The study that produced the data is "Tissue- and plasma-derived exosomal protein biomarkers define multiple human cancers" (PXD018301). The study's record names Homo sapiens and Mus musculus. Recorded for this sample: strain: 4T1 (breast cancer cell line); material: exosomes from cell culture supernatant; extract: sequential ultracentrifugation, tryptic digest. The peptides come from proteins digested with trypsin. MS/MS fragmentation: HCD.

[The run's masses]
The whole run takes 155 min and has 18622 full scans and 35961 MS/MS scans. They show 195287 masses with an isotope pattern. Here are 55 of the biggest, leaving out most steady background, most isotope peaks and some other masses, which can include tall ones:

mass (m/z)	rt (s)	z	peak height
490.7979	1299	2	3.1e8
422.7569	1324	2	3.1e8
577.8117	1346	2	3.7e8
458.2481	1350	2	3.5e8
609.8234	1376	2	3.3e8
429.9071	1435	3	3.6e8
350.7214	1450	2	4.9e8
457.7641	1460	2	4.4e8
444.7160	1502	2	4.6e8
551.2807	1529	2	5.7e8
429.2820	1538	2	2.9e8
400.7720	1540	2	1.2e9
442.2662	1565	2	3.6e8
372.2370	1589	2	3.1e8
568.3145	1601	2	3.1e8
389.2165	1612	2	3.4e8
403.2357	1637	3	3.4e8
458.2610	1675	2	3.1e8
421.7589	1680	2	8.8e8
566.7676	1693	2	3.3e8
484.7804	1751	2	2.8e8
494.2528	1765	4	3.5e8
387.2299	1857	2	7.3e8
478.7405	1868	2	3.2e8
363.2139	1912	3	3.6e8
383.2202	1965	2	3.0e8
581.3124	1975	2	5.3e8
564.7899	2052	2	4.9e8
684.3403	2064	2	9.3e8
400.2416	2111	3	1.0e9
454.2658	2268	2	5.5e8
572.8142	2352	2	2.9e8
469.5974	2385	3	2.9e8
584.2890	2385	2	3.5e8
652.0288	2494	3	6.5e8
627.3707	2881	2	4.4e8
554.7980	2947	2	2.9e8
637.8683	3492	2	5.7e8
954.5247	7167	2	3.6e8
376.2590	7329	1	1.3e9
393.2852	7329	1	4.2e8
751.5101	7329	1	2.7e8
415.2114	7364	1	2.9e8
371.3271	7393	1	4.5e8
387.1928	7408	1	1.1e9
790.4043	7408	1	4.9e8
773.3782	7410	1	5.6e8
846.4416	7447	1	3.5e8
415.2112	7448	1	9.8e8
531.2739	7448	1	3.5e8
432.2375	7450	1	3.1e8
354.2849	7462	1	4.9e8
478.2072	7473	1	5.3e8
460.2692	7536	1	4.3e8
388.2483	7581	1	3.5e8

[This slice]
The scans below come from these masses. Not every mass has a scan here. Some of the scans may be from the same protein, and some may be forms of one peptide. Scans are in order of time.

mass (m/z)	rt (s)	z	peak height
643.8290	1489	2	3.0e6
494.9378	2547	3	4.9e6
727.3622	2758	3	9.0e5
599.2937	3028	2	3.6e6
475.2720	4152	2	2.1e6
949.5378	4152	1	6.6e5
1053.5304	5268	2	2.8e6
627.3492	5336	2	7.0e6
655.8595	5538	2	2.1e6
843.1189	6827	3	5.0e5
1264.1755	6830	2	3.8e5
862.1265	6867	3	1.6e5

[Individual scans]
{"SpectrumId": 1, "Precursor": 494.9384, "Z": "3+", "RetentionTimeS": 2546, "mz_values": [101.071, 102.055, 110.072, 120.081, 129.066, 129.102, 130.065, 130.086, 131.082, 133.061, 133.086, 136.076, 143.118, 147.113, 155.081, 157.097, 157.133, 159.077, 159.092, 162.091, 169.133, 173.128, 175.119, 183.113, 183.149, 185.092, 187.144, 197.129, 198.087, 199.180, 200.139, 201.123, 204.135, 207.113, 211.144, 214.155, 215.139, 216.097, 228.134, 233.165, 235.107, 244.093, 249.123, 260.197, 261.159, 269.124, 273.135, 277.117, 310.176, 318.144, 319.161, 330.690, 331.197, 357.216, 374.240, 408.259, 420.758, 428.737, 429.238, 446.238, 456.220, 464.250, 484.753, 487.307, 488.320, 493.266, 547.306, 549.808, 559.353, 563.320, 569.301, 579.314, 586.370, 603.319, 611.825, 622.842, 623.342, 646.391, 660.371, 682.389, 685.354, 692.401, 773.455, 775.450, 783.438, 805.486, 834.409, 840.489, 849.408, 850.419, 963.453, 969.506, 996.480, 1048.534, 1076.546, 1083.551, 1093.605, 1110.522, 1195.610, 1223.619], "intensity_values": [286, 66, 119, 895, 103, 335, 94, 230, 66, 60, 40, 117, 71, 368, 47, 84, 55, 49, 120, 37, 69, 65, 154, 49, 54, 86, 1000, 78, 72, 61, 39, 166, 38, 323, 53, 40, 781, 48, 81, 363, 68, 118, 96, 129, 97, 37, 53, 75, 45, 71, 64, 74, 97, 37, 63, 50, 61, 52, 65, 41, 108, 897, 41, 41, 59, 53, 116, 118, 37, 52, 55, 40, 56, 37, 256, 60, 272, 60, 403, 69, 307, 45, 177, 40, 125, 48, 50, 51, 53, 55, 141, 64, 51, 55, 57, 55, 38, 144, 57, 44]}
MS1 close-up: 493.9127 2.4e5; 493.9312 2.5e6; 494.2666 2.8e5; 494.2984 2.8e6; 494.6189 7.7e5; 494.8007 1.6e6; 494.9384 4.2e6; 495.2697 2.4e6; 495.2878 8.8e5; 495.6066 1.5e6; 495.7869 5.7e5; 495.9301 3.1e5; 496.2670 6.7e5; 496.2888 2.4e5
Peak identities: 147.113 y1, 260.197 y2, 374.240 y3, 408.259 y7++, 1093.605 y9, 547.306 y9++, 611.825 y10++, 685.354 y11++, 261.159 b2, 996.480 b8, 129.102 y1-H2O, 130.086 y1-NH3, 357.216 y3-NH3, 233.165 a2, 102.055 E immonium, 120.081 F immonium, 136.076 Y immonium
Interpretation: IFEYDRATLNLK
How sure: almost certain
From: Acid sphingomyelinase-like phosphodiesterase 3b (Smpdl3b, P58242)

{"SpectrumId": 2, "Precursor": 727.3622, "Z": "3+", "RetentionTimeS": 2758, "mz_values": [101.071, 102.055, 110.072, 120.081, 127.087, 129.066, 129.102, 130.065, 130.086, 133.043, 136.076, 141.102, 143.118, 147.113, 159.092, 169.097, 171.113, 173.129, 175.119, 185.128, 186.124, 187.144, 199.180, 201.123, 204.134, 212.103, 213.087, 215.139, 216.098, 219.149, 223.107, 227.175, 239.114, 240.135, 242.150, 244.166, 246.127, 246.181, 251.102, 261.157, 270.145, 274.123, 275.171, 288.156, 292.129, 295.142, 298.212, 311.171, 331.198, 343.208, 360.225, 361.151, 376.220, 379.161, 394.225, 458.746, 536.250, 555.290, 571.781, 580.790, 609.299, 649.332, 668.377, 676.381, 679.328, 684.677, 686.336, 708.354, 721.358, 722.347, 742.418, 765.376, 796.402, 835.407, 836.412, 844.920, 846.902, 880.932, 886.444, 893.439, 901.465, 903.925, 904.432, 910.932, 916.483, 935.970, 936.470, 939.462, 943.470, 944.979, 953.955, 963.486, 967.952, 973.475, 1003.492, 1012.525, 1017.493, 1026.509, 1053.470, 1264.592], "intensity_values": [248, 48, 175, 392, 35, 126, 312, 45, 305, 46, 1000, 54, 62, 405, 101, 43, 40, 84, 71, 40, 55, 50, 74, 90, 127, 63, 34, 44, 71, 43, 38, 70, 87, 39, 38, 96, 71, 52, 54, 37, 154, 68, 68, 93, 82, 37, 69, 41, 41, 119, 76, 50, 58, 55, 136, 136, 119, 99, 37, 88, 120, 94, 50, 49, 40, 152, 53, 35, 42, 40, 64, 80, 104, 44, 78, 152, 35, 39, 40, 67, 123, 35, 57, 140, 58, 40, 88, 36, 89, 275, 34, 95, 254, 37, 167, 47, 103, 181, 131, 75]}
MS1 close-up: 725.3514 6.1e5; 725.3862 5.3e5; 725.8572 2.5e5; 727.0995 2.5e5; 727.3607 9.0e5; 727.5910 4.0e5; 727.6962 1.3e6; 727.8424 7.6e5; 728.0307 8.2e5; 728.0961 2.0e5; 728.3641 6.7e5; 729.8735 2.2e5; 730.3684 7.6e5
Peak identities: 147.113 y1, 246.181 y2, 360.225 y3, 394.225 y7++, 916.483 y8, 458.746 y8++, 609.299 y10++, 844.920 y14++, 901.465 y15++, 944.979 y16++, 1026.509 y17++, 684.677 y17+++, 708.354 y18+++, 129.066 b2, 292.129 b3, 379.161 b4, 963.486 b9, 1264.592 b11, 910.932 b16++, 967.952 b17++, 1017.493 b18++, 129.102 y1-H2O, 130.086 y1-NH3, 836.412 y14-NH3++, 935.970 y16-H2O++, 936.470 y16-NH3++, 361.151 b4-H2O, 101.071 a2, 721.358 precursor-H2O+++, 173.129 internal-SL-CO, 201.123 internal-SL, 223.107 internal-YS-CO, 251.102 internal-YS, 270.145 internal-SLS-H2O, 288.156 internal-SLS, 102.055 E immonium, 136.076 Y immonium, 159.092 W immonium
Interpretation: GAYSLSIRDWDEVRGDNVK
How sure: almost certain
From: Tyrosine-protein kinase Yes (Yes1, Q04736)

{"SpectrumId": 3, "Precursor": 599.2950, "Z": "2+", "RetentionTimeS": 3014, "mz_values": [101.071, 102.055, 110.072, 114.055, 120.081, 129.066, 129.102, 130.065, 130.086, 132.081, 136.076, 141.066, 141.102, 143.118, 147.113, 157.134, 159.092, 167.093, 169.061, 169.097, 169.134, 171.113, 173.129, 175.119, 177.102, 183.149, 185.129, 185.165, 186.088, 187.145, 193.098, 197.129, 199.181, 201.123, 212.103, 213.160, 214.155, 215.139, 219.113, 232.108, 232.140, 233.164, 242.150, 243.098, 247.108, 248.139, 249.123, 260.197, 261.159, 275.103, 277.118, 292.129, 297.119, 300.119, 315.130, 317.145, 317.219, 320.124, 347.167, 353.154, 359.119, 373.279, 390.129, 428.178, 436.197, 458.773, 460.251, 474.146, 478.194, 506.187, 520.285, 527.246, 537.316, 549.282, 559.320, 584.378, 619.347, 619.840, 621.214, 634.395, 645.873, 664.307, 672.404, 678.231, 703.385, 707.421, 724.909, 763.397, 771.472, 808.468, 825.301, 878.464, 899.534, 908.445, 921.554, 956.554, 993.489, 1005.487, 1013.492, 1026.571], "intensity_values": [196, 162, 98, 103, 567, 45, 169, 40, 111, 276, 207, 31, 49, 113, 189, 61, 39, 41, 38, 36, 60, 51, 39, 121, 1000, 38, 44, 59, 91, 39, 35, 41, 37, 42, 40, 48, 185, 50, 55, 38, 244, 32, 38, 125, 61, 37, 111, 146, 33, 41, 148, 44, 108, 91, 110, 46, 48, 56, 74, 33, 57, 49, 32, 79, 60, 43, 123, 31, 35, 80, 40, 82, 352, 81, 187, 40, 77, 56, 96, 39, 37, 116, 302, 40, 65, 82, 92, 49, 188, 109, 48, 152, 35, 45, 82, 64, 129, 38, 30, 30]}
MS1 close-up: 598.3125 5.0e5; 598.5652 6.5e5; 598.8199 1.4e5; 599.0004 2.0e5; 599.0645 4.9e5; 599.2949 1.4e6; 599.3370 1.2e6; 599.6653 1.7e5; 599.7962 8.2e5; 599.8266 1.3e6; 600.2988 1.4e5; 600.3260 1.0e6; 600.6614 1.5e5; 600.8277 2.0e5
Peak identities: 147.113 y1, 260.197 y2, 373.279 y3, 634.395 y5, 878.464 y7, 993.489 y8, 320.124 b2, 678.231 b5, 825.301 b6, 129.102 y1-H2O, 130.086 y1-NH3, 177.102 a1, 292.129 a2, 359.119 internal-DEN, 474.146 internal-DDEN, 506.187 internal-DENF, 102.055 E immonium, 120.081 F immonium
Interpretation: [Carbamidomethyl]-FDDENFILK
How sure: more likely than not
From: Peptidyl-prolyl cis-trans isomerase E (Ppie, Q9QZH3), if the peptide is right

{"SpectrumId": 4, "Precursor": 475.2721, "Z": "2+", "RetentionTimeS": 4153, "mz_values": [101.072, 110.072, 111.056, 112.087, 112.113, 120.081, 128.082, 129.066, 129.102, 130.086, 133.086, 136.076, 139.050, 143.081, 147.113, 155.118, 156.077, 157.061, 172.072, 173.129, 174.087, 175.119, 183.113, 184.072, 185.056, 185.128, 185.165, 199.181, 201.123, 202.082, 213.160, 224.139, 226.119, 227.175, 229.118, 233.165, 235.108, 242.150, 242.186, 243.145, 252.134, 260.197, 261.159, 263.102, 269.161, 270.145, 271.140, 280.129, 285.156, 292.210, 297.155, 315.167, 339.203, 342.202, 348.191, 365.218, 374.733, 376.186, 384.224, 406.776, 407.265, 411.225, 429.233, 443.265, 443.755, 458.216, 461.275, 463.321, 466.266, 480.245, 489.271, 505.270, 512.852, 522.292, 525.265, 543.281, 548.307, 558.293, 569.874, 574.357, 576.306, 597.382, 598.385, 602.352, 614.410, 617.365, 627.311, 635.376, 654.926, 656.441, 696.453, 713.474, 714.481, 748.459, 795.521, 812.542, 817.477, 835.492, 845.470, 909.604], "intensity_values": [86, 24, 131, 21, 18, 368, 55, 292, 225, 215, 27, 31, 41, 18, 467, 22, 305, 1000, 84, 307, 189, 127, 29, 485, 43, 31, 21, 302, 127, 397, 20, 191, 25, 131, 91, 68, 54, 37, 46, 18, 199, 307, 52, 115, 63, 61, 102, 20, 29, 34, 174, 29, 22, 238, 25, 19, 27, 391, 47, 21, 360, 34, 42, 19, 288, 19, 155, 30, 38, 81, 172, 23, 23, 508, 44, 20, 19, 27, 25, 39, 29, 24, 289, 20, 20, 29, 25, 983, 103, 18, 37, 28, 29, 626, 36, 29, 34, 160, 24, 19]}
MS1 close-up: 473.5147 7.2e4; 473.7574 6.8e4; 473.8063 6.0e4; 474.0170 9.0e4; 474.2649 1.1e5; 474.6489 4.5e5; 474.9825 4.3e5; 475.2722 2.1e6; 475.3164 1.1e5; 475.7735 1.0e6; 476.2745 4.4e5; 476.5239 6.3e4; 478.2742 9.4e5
Peak identities: 147.113 y1, 260.197 y2, 407.265 y3, 522.292 y4, 635.376 y5, 748.459 y6, 374.733 y6++, 835.492 y7, 202.082 b2, 315.167 b3, 543.281 b5, 129.102 y1-H2O, 130.086 y1-NH3, 242.186 y2-H2O, 505.270 y4-NH3, 617.365 y5-H2O, 817.477 y7-H2O, 184.072 b2-H2O, 297.155 b3-H2O, 525.265 b5-H2O, 174.087 a2, 466.266 precursor-H2O++, 173.129 internal-SL-CO, 183.113 internal-SL-H2O, 199.181 internal-LL-CO, 201.123 internal-SL, 227.175 internal-LL, 229.118 internal-LD, 233.165 internal-FL-CO, 235.108 internal-DF-CO, 261.159 internal-FL, 263.102 internal-DF, 342.202 internal-LLD, 376.186 internal-LDF, 429.233 internal-SLLD, 489.271 internal-LLDF, 120.081 F immonium
Interpretation: [Carbamidomethyl]-GSLLDFLK
How sure: highly likely
From: Tyrosine-protein kinase Yes (Yes1, Q04736) (or a close relative)

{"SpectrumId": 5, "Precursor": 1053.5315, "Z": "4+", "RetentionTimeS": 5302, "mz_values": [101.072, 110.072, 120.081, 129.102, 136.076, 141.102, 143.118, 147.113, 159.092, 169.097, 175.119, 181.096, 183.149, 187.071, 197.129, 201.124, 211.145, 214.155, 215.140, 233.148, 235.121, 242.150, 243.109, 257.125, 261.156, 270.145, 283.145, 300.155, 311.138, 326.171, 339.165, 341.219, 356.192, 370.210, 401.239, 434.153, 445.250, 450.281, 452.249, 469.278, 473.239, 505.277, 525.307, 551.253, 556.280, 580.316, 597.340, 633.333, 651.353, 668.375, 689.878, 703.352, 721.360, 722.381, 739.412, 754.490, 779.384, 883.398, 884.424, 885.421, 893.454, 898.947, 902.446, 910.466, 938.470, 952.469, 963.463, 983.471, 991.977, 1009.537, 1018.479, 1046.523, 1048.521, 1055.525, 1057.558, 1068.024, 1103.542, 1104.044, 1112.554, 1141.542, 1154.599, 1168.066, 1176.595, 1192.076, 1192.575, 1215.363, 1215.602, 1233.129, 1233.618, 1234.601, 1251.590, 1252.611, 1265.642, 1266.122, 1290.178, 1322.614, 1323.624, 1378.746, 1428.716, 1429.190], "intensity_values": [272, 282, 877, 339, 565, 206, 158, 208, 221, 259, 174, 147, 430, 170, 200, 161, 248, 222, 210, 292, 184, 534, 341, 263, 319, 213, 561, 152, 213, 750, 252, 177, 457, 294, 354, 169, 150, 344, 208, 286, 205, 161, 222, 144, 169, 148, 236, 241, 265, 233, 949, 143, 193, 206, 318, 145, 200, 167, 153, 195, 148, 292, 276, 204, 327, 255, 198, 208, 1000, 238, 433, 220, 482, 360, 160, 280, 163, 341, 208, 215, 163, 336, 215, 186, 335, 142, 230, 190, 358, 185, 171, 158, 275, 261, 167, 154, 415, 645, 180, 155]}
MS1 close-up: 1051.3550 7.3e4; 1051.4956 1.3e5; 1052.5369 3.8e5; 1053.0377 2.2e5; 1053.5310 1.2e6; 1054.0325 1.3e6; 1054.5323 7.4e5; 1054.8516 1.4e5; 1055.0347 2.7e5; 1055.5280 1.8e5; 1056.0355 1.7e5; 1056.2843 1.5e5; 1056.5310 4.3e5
Peak identities: none
Interpretation: not identified

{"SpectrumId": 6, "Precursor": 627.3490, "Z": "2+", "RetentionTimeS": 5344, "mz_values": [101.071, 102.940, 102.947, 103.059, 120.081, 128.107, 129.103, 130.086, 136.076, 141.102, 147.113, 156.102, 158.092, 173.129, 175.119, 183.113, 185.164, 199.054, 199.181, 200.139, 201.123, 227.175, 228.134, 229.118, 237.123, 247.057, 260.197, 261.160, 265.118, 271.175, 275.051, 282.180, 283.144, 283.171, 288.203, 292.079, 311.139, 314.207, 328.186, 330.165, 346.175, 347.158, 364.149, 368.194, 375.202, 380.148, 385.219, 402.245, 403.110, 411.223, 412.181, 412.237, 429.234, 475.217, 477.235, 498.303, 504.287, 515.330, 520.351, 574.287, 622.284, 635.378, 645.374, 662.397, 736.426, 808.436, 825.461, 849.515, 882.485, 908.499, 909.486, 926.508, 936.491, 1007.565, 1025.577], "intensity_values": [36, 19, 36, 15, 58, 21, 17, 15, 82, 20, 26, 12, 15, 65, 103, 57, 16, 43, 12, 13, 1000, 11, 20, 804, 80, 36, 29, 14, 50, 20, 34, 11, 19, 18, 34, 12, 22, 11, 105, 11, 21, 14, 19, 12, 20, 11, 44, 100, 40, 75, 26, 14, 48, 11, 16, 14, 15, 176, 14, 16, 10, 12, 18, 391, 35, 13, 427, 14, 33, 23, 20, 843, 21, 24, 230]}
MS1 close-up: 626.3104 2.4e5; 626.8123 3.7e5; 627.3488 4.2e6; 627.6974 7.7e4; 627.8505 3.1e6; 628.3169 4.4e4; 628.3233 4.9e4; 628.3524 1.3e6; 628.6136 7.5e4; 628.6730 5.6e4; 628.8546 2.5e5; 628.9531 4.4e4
Peak identities: 175.119 y1, 288.203 y2, 402.245 y3, 515.330 y4, 662.397 y5, 825.461 y6, 926.508 y7, 1025.577 y8, 229.118 b2, 328.186 b3, 429.234 b4, 158.092 y1-NH3, 271.175 y2-NH3, 385.219 y3-NH3, 498.303 y4-NH3, 645.374 y5-NH3, 808.436 y6-NH3, 908.499 y7-H2O, 909.486 y7-NH3, 1007.565 y8-H2O, 504.287 y8-H2O++, 411.223 b4-H2O, 574.287 b5-H2O, 201.123 a2, 200.139 internal-LN-CO, 228.134 internal-LN, 237.123 internal-TY-CO, 261.160 internal-FL, 265.118 internal-TY, 283.144 internal-YF-CO, 311.139 internal-YF, 314.207 internal-LVT, 375.202 internal-FLN, 120.081 F immonium, 136.076 Y immonium
Interpretation: DLVTYFLNLR
How sure: almost certain
From: Acid sphingomyelinase-like phosphodiesterase 3b (Smpdl3b, P58242)

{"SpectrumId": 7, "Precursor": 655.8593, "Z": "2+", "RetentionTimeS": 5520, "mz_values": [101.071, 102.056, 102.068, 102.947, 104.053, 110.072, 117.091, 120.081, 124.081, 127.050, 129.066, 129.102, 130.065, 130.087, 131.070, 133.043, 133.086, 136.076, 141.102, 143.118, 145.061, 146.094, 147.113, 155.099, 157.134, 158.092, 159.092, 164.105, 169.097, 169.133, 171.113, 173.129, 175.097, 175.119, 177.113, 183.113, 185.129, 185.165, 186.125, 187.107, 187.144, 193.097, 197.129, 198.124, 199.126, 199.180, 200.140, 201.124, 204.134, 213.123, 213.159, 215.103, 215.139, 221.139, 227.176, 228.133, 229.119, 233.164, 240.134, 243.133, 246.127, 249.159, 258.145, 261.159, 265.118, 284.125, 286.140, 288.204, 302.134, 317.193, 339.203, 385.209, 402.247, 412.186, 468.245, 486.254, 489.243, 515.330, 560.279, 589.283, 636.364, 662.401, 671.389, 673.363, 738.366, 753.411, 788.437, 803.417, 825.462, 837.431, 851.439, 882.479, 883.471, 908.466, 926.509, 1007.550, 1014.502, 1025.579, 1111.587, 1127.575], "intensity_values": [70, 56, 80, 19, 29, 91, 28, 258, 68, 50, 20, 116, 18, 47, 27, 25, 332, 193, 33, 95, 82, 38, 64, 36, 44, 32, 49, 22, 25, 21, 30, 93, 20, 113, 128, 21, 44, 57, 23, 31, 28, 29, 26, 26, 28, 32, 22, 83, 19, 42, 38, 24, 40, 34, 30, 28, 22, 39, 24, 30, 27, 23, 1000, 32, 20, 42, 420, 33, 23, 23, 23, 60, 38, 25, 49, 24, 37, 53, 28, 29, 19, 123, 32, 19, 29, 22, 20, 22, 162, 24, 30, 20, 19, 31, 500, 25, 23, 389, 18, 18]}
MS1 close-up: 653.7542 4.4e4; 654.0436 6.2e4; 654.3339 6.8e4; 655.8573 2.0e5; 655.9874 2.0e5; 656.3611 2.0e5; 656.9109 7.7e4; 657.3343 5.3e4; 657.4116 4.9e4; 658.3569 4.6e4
Peak identities: 175.119 y1, 288.204 y2, 402.247 y3, 515.330 y4, 662.401 y5, 825.462 y6, 926.509 y7, 1025.579 y8, 286.140 b2, 385.209 b3, 486.254 b4, 158.092 y1-NH3, 468.245 b4-H2O, 145.061 a1, 258.145 a2, 173.129 internal-VT-CO, 183.113 internal-VT-H2O, 185.165 internal-LV-CO, 200.140 internal-LN-CO, 201.124 internal-VT, 213.159 internal-LV, 228.133 internal-LN, 233.164 internal-FL-CO, 261.159 internal-FL, 265.118 internal-TY, 412.186 internal-TYF, 120.081 F immonium, 136.076 Y immonium
Interpretation: [Carbamidomethyl]-DLVTYFLNLR
How sure: about even
Other candidates: D[Carbamidomethyl]LVTYFLNLR (less likely)
Localization is not certain.
From: Acid sphingomyelinase-like phosphodiesterase 3b (Smpdl3b, P58242), if the peptide is right

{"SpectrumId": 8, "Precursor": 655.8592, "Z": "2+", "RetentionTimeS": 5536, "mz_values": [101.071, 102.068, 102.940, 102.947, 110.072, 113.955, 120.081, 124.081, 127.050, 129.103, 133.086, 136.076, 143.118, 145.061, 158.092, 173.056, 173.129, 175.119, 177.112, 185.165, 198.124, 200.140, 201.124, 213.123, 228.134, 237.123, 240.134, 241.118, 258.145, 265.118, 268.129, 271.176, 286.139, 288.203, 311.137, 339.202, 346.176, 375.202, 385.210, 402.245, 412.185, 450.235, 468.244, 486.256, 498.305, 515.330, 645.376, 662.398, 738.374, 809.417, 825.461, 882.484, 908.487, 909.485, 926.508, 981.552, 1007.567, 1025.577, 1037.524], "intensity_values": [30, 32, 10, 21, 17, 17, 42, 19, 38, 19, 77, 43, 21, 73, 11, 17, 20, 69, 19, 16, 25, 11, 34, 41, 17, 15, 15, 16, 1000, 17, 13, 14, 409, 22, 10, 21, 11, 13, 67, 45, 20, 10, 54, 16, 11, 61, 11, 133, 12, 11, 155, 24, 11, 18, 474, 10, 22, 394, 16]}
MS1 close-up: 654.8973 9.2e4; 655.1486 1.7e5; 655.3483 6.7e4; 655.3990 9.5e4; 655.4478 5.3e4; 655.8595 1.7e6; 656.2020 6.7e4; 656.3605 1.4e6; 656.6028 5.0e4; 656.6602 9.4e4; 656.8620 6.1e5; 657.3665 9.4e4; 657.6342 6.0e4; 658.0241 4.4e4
Compared with scan 6, this peptide measures about 57.02 Da heavier. Recurring here: scan 6's y1, y2, y3, y4, y5, y6, y7 and y8. Shifted by that mass: that scan's b2 to 286.139, b3 to 385.210, b4 to 486.256.
Peak identities: 175.119 y1, 288.203 y2, 402.245 y3, 515.330 y4, 662.398 y5, 825.461 y6, 926.508 y7, 1025.577 y8, 173.056 b1, 286.139 b2, 385.210 b3, 486.256 b4, 158.092 y1-NH3, 271.176 y2-NH3, 498.305 y4-NH3, 645.376 y5-NH3, 1007.567 y8-H2O, 268.129 b2-H2O, 468.244 b4-H2O, 145.061 a1, 258.145 a2, 173.129 internal-VT-CO, 200.140 internal-LN-CO, 201.124 internal-VT, 228.134 internal-LN, 237.123 internal-TY-CO, 265.118 internal-TY, 311.137 internal-YF, 375.202 internal-FLN, 412.185 internal-TYF, 120.081 F immonium, 136.076 Y immonium
Interpretation: [Carbamidomethyl]-DLVTYFLNLR
How sure: about even
Other candidates: D[Carbamidomethyl]LVTYFLNLR (less likely)
Localization is not certain.
From: Acid sphingomyelinase-like phosphodiesterase 3b (Smpdl3b, P58242)

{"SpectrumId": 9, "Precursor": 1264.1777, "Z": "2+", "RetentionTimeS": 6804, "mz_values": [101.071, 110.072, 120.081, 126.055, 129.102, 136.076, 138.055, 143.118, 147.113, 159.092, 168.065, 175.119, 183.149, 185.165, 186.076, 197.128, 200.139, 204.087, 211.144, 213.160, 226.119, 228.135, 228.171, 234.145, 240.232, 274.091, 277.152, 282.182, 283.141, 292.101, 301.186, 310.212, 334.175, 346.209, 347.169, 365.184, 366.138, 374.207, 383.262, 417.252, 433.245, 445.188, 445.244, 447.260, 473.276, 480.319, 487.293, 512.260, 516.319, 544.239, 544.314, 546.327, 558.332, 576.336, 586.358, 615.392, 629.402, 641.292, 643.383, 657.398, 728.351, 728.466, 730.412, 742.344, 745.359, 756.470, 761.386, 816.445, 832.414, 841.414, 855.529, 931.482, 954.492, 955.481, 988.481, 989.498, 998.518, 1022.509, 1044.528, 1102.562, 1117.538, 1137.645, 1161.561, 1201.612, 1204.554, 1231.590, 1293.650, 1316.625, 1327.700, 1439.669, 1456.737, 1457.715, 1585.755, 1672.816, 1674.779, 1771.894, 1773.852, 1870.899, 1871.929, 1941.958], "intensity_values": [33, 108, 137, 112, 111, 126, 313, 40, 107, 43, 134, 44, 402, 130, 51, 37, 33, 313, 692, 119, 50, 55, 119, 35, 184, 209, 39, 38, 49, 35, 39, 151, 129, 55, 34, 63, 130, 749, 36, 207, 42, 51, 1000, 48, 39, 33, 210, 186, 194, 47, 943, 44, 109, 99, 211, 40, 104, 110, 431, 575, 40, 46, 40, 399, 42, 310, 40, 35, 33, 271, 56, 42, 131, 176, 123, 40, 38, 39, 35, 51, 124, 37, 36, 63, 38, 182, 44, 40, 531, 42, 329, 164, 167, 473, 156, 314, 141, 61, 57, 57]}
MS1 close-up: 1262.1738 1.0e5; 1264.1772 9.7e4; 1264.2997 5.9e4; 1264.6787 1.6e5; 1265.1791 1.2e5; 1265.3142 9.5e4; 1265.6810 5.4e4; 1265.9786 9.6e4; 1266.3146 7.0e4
Peak identities: 147.113 y1, 234.145 y2, 365.184 y3, 512.260 y4, 641.292 y5, 742.344 y6, 841.414 y7, 954.492 y8, 1117.538 y9, 1327.700 y11, 1456.737 y12, 1585.755 y13, 1672.816 y14, 1771.894 y15, 1941.958 y17, 213.160 b2, 310.212 b3, 586.358 b5, 657.398 b6, 756.470 b7, 855.529 b8, 129.102 y1-H2O, 347.169 y3-H2O, 1044.528 y18-NH3++, 185.165 a2, 629.402 a6, 728.466 a7, 334.175 internal-YAV, 374.207 internal-PLY, 433.245 internal-YAVV, 445.244 internal-PLYA, 447.260 internal-LYAV, 473.276 internal-VPLY, 487.293 internal-PIYI, 544.314 internal-PLYAV, 643.383 internal-PLYAVV, 120.081 F immonium, 136.076 Y immonium
Interpretation: LVPLYAVVSEEPIYIVTEFMSK
How sure: almost certain
From: Tyrosine-protein kinase Yes (Yes1, Q04736)

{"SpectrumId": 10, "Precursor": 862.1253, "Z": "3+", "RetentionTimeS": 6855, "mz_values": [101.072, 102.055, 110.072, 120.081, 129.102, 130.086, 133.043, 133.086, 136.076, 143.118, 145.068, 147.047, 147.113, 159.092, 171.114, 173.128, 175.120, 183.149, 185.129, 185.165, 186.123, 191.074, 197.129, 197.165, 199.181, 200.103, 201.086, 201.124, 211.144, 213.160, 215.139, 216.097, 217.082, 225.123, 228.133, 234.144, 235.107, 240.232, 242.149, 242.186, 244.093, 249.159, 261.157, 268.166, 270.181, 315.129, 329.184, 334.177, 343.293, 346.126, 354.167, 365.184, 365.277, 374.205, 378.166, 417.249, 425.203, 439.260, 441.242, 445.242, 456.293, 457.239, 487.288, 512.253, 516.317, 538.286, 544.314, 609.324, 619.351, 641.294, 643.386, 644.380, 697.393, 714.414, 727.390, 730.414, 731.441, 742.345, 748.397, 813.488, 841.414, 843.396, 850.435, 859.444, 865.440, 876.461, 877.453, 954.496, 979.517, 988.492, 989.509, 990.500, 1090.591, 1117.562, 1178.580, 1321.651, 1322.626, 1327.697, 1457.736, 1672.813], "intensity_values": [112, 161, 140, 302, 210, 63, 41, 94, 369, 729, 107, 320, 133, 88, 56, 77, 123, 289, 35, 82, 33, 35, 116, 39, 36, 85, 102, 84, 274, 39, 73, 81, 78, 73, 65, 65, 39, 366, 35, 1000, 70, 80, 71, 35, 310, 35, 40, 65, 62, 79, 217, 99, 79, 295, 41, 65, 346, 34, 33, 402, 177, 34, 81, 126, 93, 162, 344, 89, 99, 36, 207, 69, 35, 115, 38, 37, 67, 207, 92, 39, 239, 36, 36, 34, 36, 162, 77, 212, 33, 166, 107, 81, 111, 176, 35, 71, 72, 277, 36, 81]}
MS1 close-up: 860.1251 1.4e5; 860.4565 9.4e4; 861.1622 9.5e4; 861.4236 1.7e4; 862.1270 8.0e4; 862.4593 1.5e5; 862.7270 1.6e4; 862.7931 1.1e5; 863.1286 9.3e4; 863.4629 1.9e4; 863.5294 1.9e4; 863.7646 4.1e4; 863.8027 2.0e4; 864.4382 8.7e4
Against scan 9, the neutral mass is about 57.01 Da heavier. The peaks in common include scan 9's y4, y5, y6, y7, y8, y9, y11 and y14. Moved by the same mass: scan 9's b2 to 270.181, b5 to 643.386, b6 to 714.414, b7 to 813.488.
Peak identities: 147.113 y1, 234.144 y2, 365.184 y3, 512.253 y4, 641.294 y5, 742.345 y6, 841.414 y7, 954.496 y8, 1117.562 y9, 1327.697 y11, 1672.813 y14, 171.114 b1, 270.181 b2, 643.386 b5, 714.414 b6, 813.488 b7, 129.102 y1-H2O, 130.086 y1-NH3, 143.118 a1, 242.186 a2, 334.177 internal-YAV, 346.126 internal-SEE, 374.205 internal-PLY, 378.166 internal-TEF, 445.242 internal-PLYA, 487.288 internal-PIYI, 544.314 internal-PLYAV, 102.055 E immonium, 120.081 F immonium, 136.076 Y immonium
Interpretation: [Carbamidomethyl]-LVPLYAVVSEEPIYIVTEFMSK
How sure: more likely than not
From: Tyrosine-protein kinase Yes (Yes1, Q04736), if the peptide is right

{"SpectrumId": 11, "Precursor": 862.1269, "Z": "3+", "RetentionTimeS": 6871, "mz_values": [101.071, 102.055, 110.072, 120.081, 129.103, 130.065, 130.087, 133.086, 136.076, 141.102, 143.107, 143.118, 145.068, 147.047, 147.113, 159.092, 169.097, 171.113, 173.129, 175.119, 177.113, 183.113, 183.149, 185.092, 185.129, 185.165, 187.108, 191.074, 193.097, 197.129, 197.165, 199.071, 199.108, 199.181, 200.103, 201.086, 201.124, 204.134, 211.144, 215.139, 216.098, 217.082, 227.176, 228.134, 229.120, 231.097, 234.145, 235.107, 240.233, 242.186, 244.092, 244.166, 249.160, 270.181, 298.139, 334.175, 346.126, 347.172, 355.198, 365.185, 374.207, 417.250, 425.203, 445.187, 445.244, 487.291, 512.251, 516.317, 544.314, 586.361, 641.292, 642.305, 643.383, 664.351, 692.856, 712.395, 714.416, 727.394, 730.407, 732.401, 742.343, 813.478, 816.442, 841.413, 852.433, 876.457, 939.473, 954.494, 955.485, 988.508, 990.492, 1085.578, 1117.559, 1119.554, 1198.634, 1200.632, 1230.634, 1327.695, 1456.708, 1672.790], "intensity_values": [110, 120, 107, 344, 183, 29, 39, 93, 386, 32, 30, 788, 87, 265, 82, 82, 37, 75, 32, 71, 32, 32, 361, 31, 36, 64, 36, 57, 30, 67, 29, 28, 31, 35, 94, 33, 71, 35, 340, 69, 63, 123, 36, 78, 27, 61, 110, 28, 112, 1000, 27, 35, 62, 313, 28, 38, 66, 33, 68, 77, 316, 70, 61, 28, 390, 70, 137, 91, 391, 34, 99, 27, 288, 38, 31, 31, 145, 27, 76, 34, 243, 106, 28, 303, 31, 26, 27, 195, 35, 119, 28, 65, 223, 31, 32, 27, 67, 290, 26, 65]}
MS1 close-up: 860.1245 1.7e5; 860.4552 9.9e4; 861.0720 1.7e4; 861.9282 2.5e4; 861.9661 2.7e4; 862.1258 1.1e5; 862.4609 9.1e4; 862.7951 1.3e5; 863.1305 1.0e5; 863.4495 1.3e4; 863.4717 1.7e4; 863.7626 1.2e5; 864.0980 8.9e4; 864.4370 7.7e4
Relative to scan 9, the neutral mass is about 57.02 Da heavier. Recurring here: scan 9's y3, y4, y5, y6, y7, y8, y9 and y11. Moved by the same mass: scan 9's b2 to 270.181, b5 to 643.383, b6 to 714.416, b7 to 813.478.
Peak identities: 147.113 y1, 234.145 y2, 365.185 y3, 512.251 y4, 641.292 y5, 742.343 y6, 841.413 y7, 954.494 y8, 1117.559 y9, 1230.634 y10, 1327.695 y11, 664.351 y11++, 171.113 b1, 270.181 b2, 643.383 b5, 714.416 b6, 813.478 b7, 129.103 y1-H2O, 130.087 y1-NH3, 347.172 y3-H2O, 1198.634 y21-H2O++, 143.118 a1, 242.186 a2, 169.097 internal-VS-H2O, 173.129 internal-VT-CO, 183.113 internal-VT-H2O, 183.149 internal-PL-CO, 187.108 internal-VS, 197.129 internal-VP, 199.071 internal-SE-H2O, 201.124 internal-VT, 211.144 internal-PL, 217.082 internal-SE, 231.097 internal-TE, 235.107 internal-YA, 334.175 internal-YAV, 346.126 internal-SEE, 374.207 internal-PLY, 445.244 internal-PLYA, 487.291 internal-PIYI, 544.314 internal-PLYAV, 586.361 internal-PIYIV, 102.055 E immonium, 120.081 F immonium, 136.076 Y immonium
Interpretation: [Carbamidomethyl]-LVPLYAVVSEEPIYIVTEFMSK
How sure: highly likely
From: Tyrosine-protein kinase Yes (Yes1, Q04736)

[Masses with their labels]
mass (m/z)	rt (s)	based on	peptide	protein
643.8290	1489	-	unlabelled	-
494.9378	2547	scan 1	IFEYDRATLNLK	Smpdl3b
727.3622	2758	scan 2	GAYSLSIRDWDEVRGDNVK	Yes1
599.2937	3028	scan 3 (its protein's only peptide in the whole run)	[Carbamidomethyl]-FDDENFILK (uncertain)	Ppie, if the peptide is right (rests on one peptide)
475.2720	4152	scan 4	[Carbamidomethyl]-GSLLDFLK	Yes1 (or a close relative)
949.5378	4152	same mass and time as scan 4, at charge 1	[Carbamidomethyl]-GSLLDFLK	Yes1 (or a close relative)
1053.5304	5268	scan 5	unlabelled	-
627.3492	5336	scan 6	DLVTYFLNLR	Smpdl3b
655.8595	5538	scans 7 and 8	[Carbamidomethyl]-DLVTYFLNLR (site uncertain)	Smpdl3b
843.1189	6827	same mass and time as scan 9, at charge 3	LVPLYAVVSEEPIYIVTEFMSK	Yes1
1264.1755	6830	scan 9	LVPLYAVVSEEPIYIVTEFMSK	Yes1
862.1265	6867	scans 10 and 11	[Carbamidomethyl]-LVPLYAVVSEEPIYIVTEFMSK	Yes1

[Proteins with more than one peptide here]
- Scans 1, 6 and 8: 2 peptides of Acid sphingomyelinase-like phosphodiesterase 3b (Smpdl3b, P58242). These scans cover residues 324-345 of its 456 residues. Scan 7 may belong here too.
- Scans 2, 4, 9 and 11: 3 peptides of Tyrosine-protein kinase Yes (Yes1, Q04736). These scans cover residues 190-208 and 330-359 of its 541 residues. 1 of the peptides could also come from a close relative. Scan 10 may belong here too.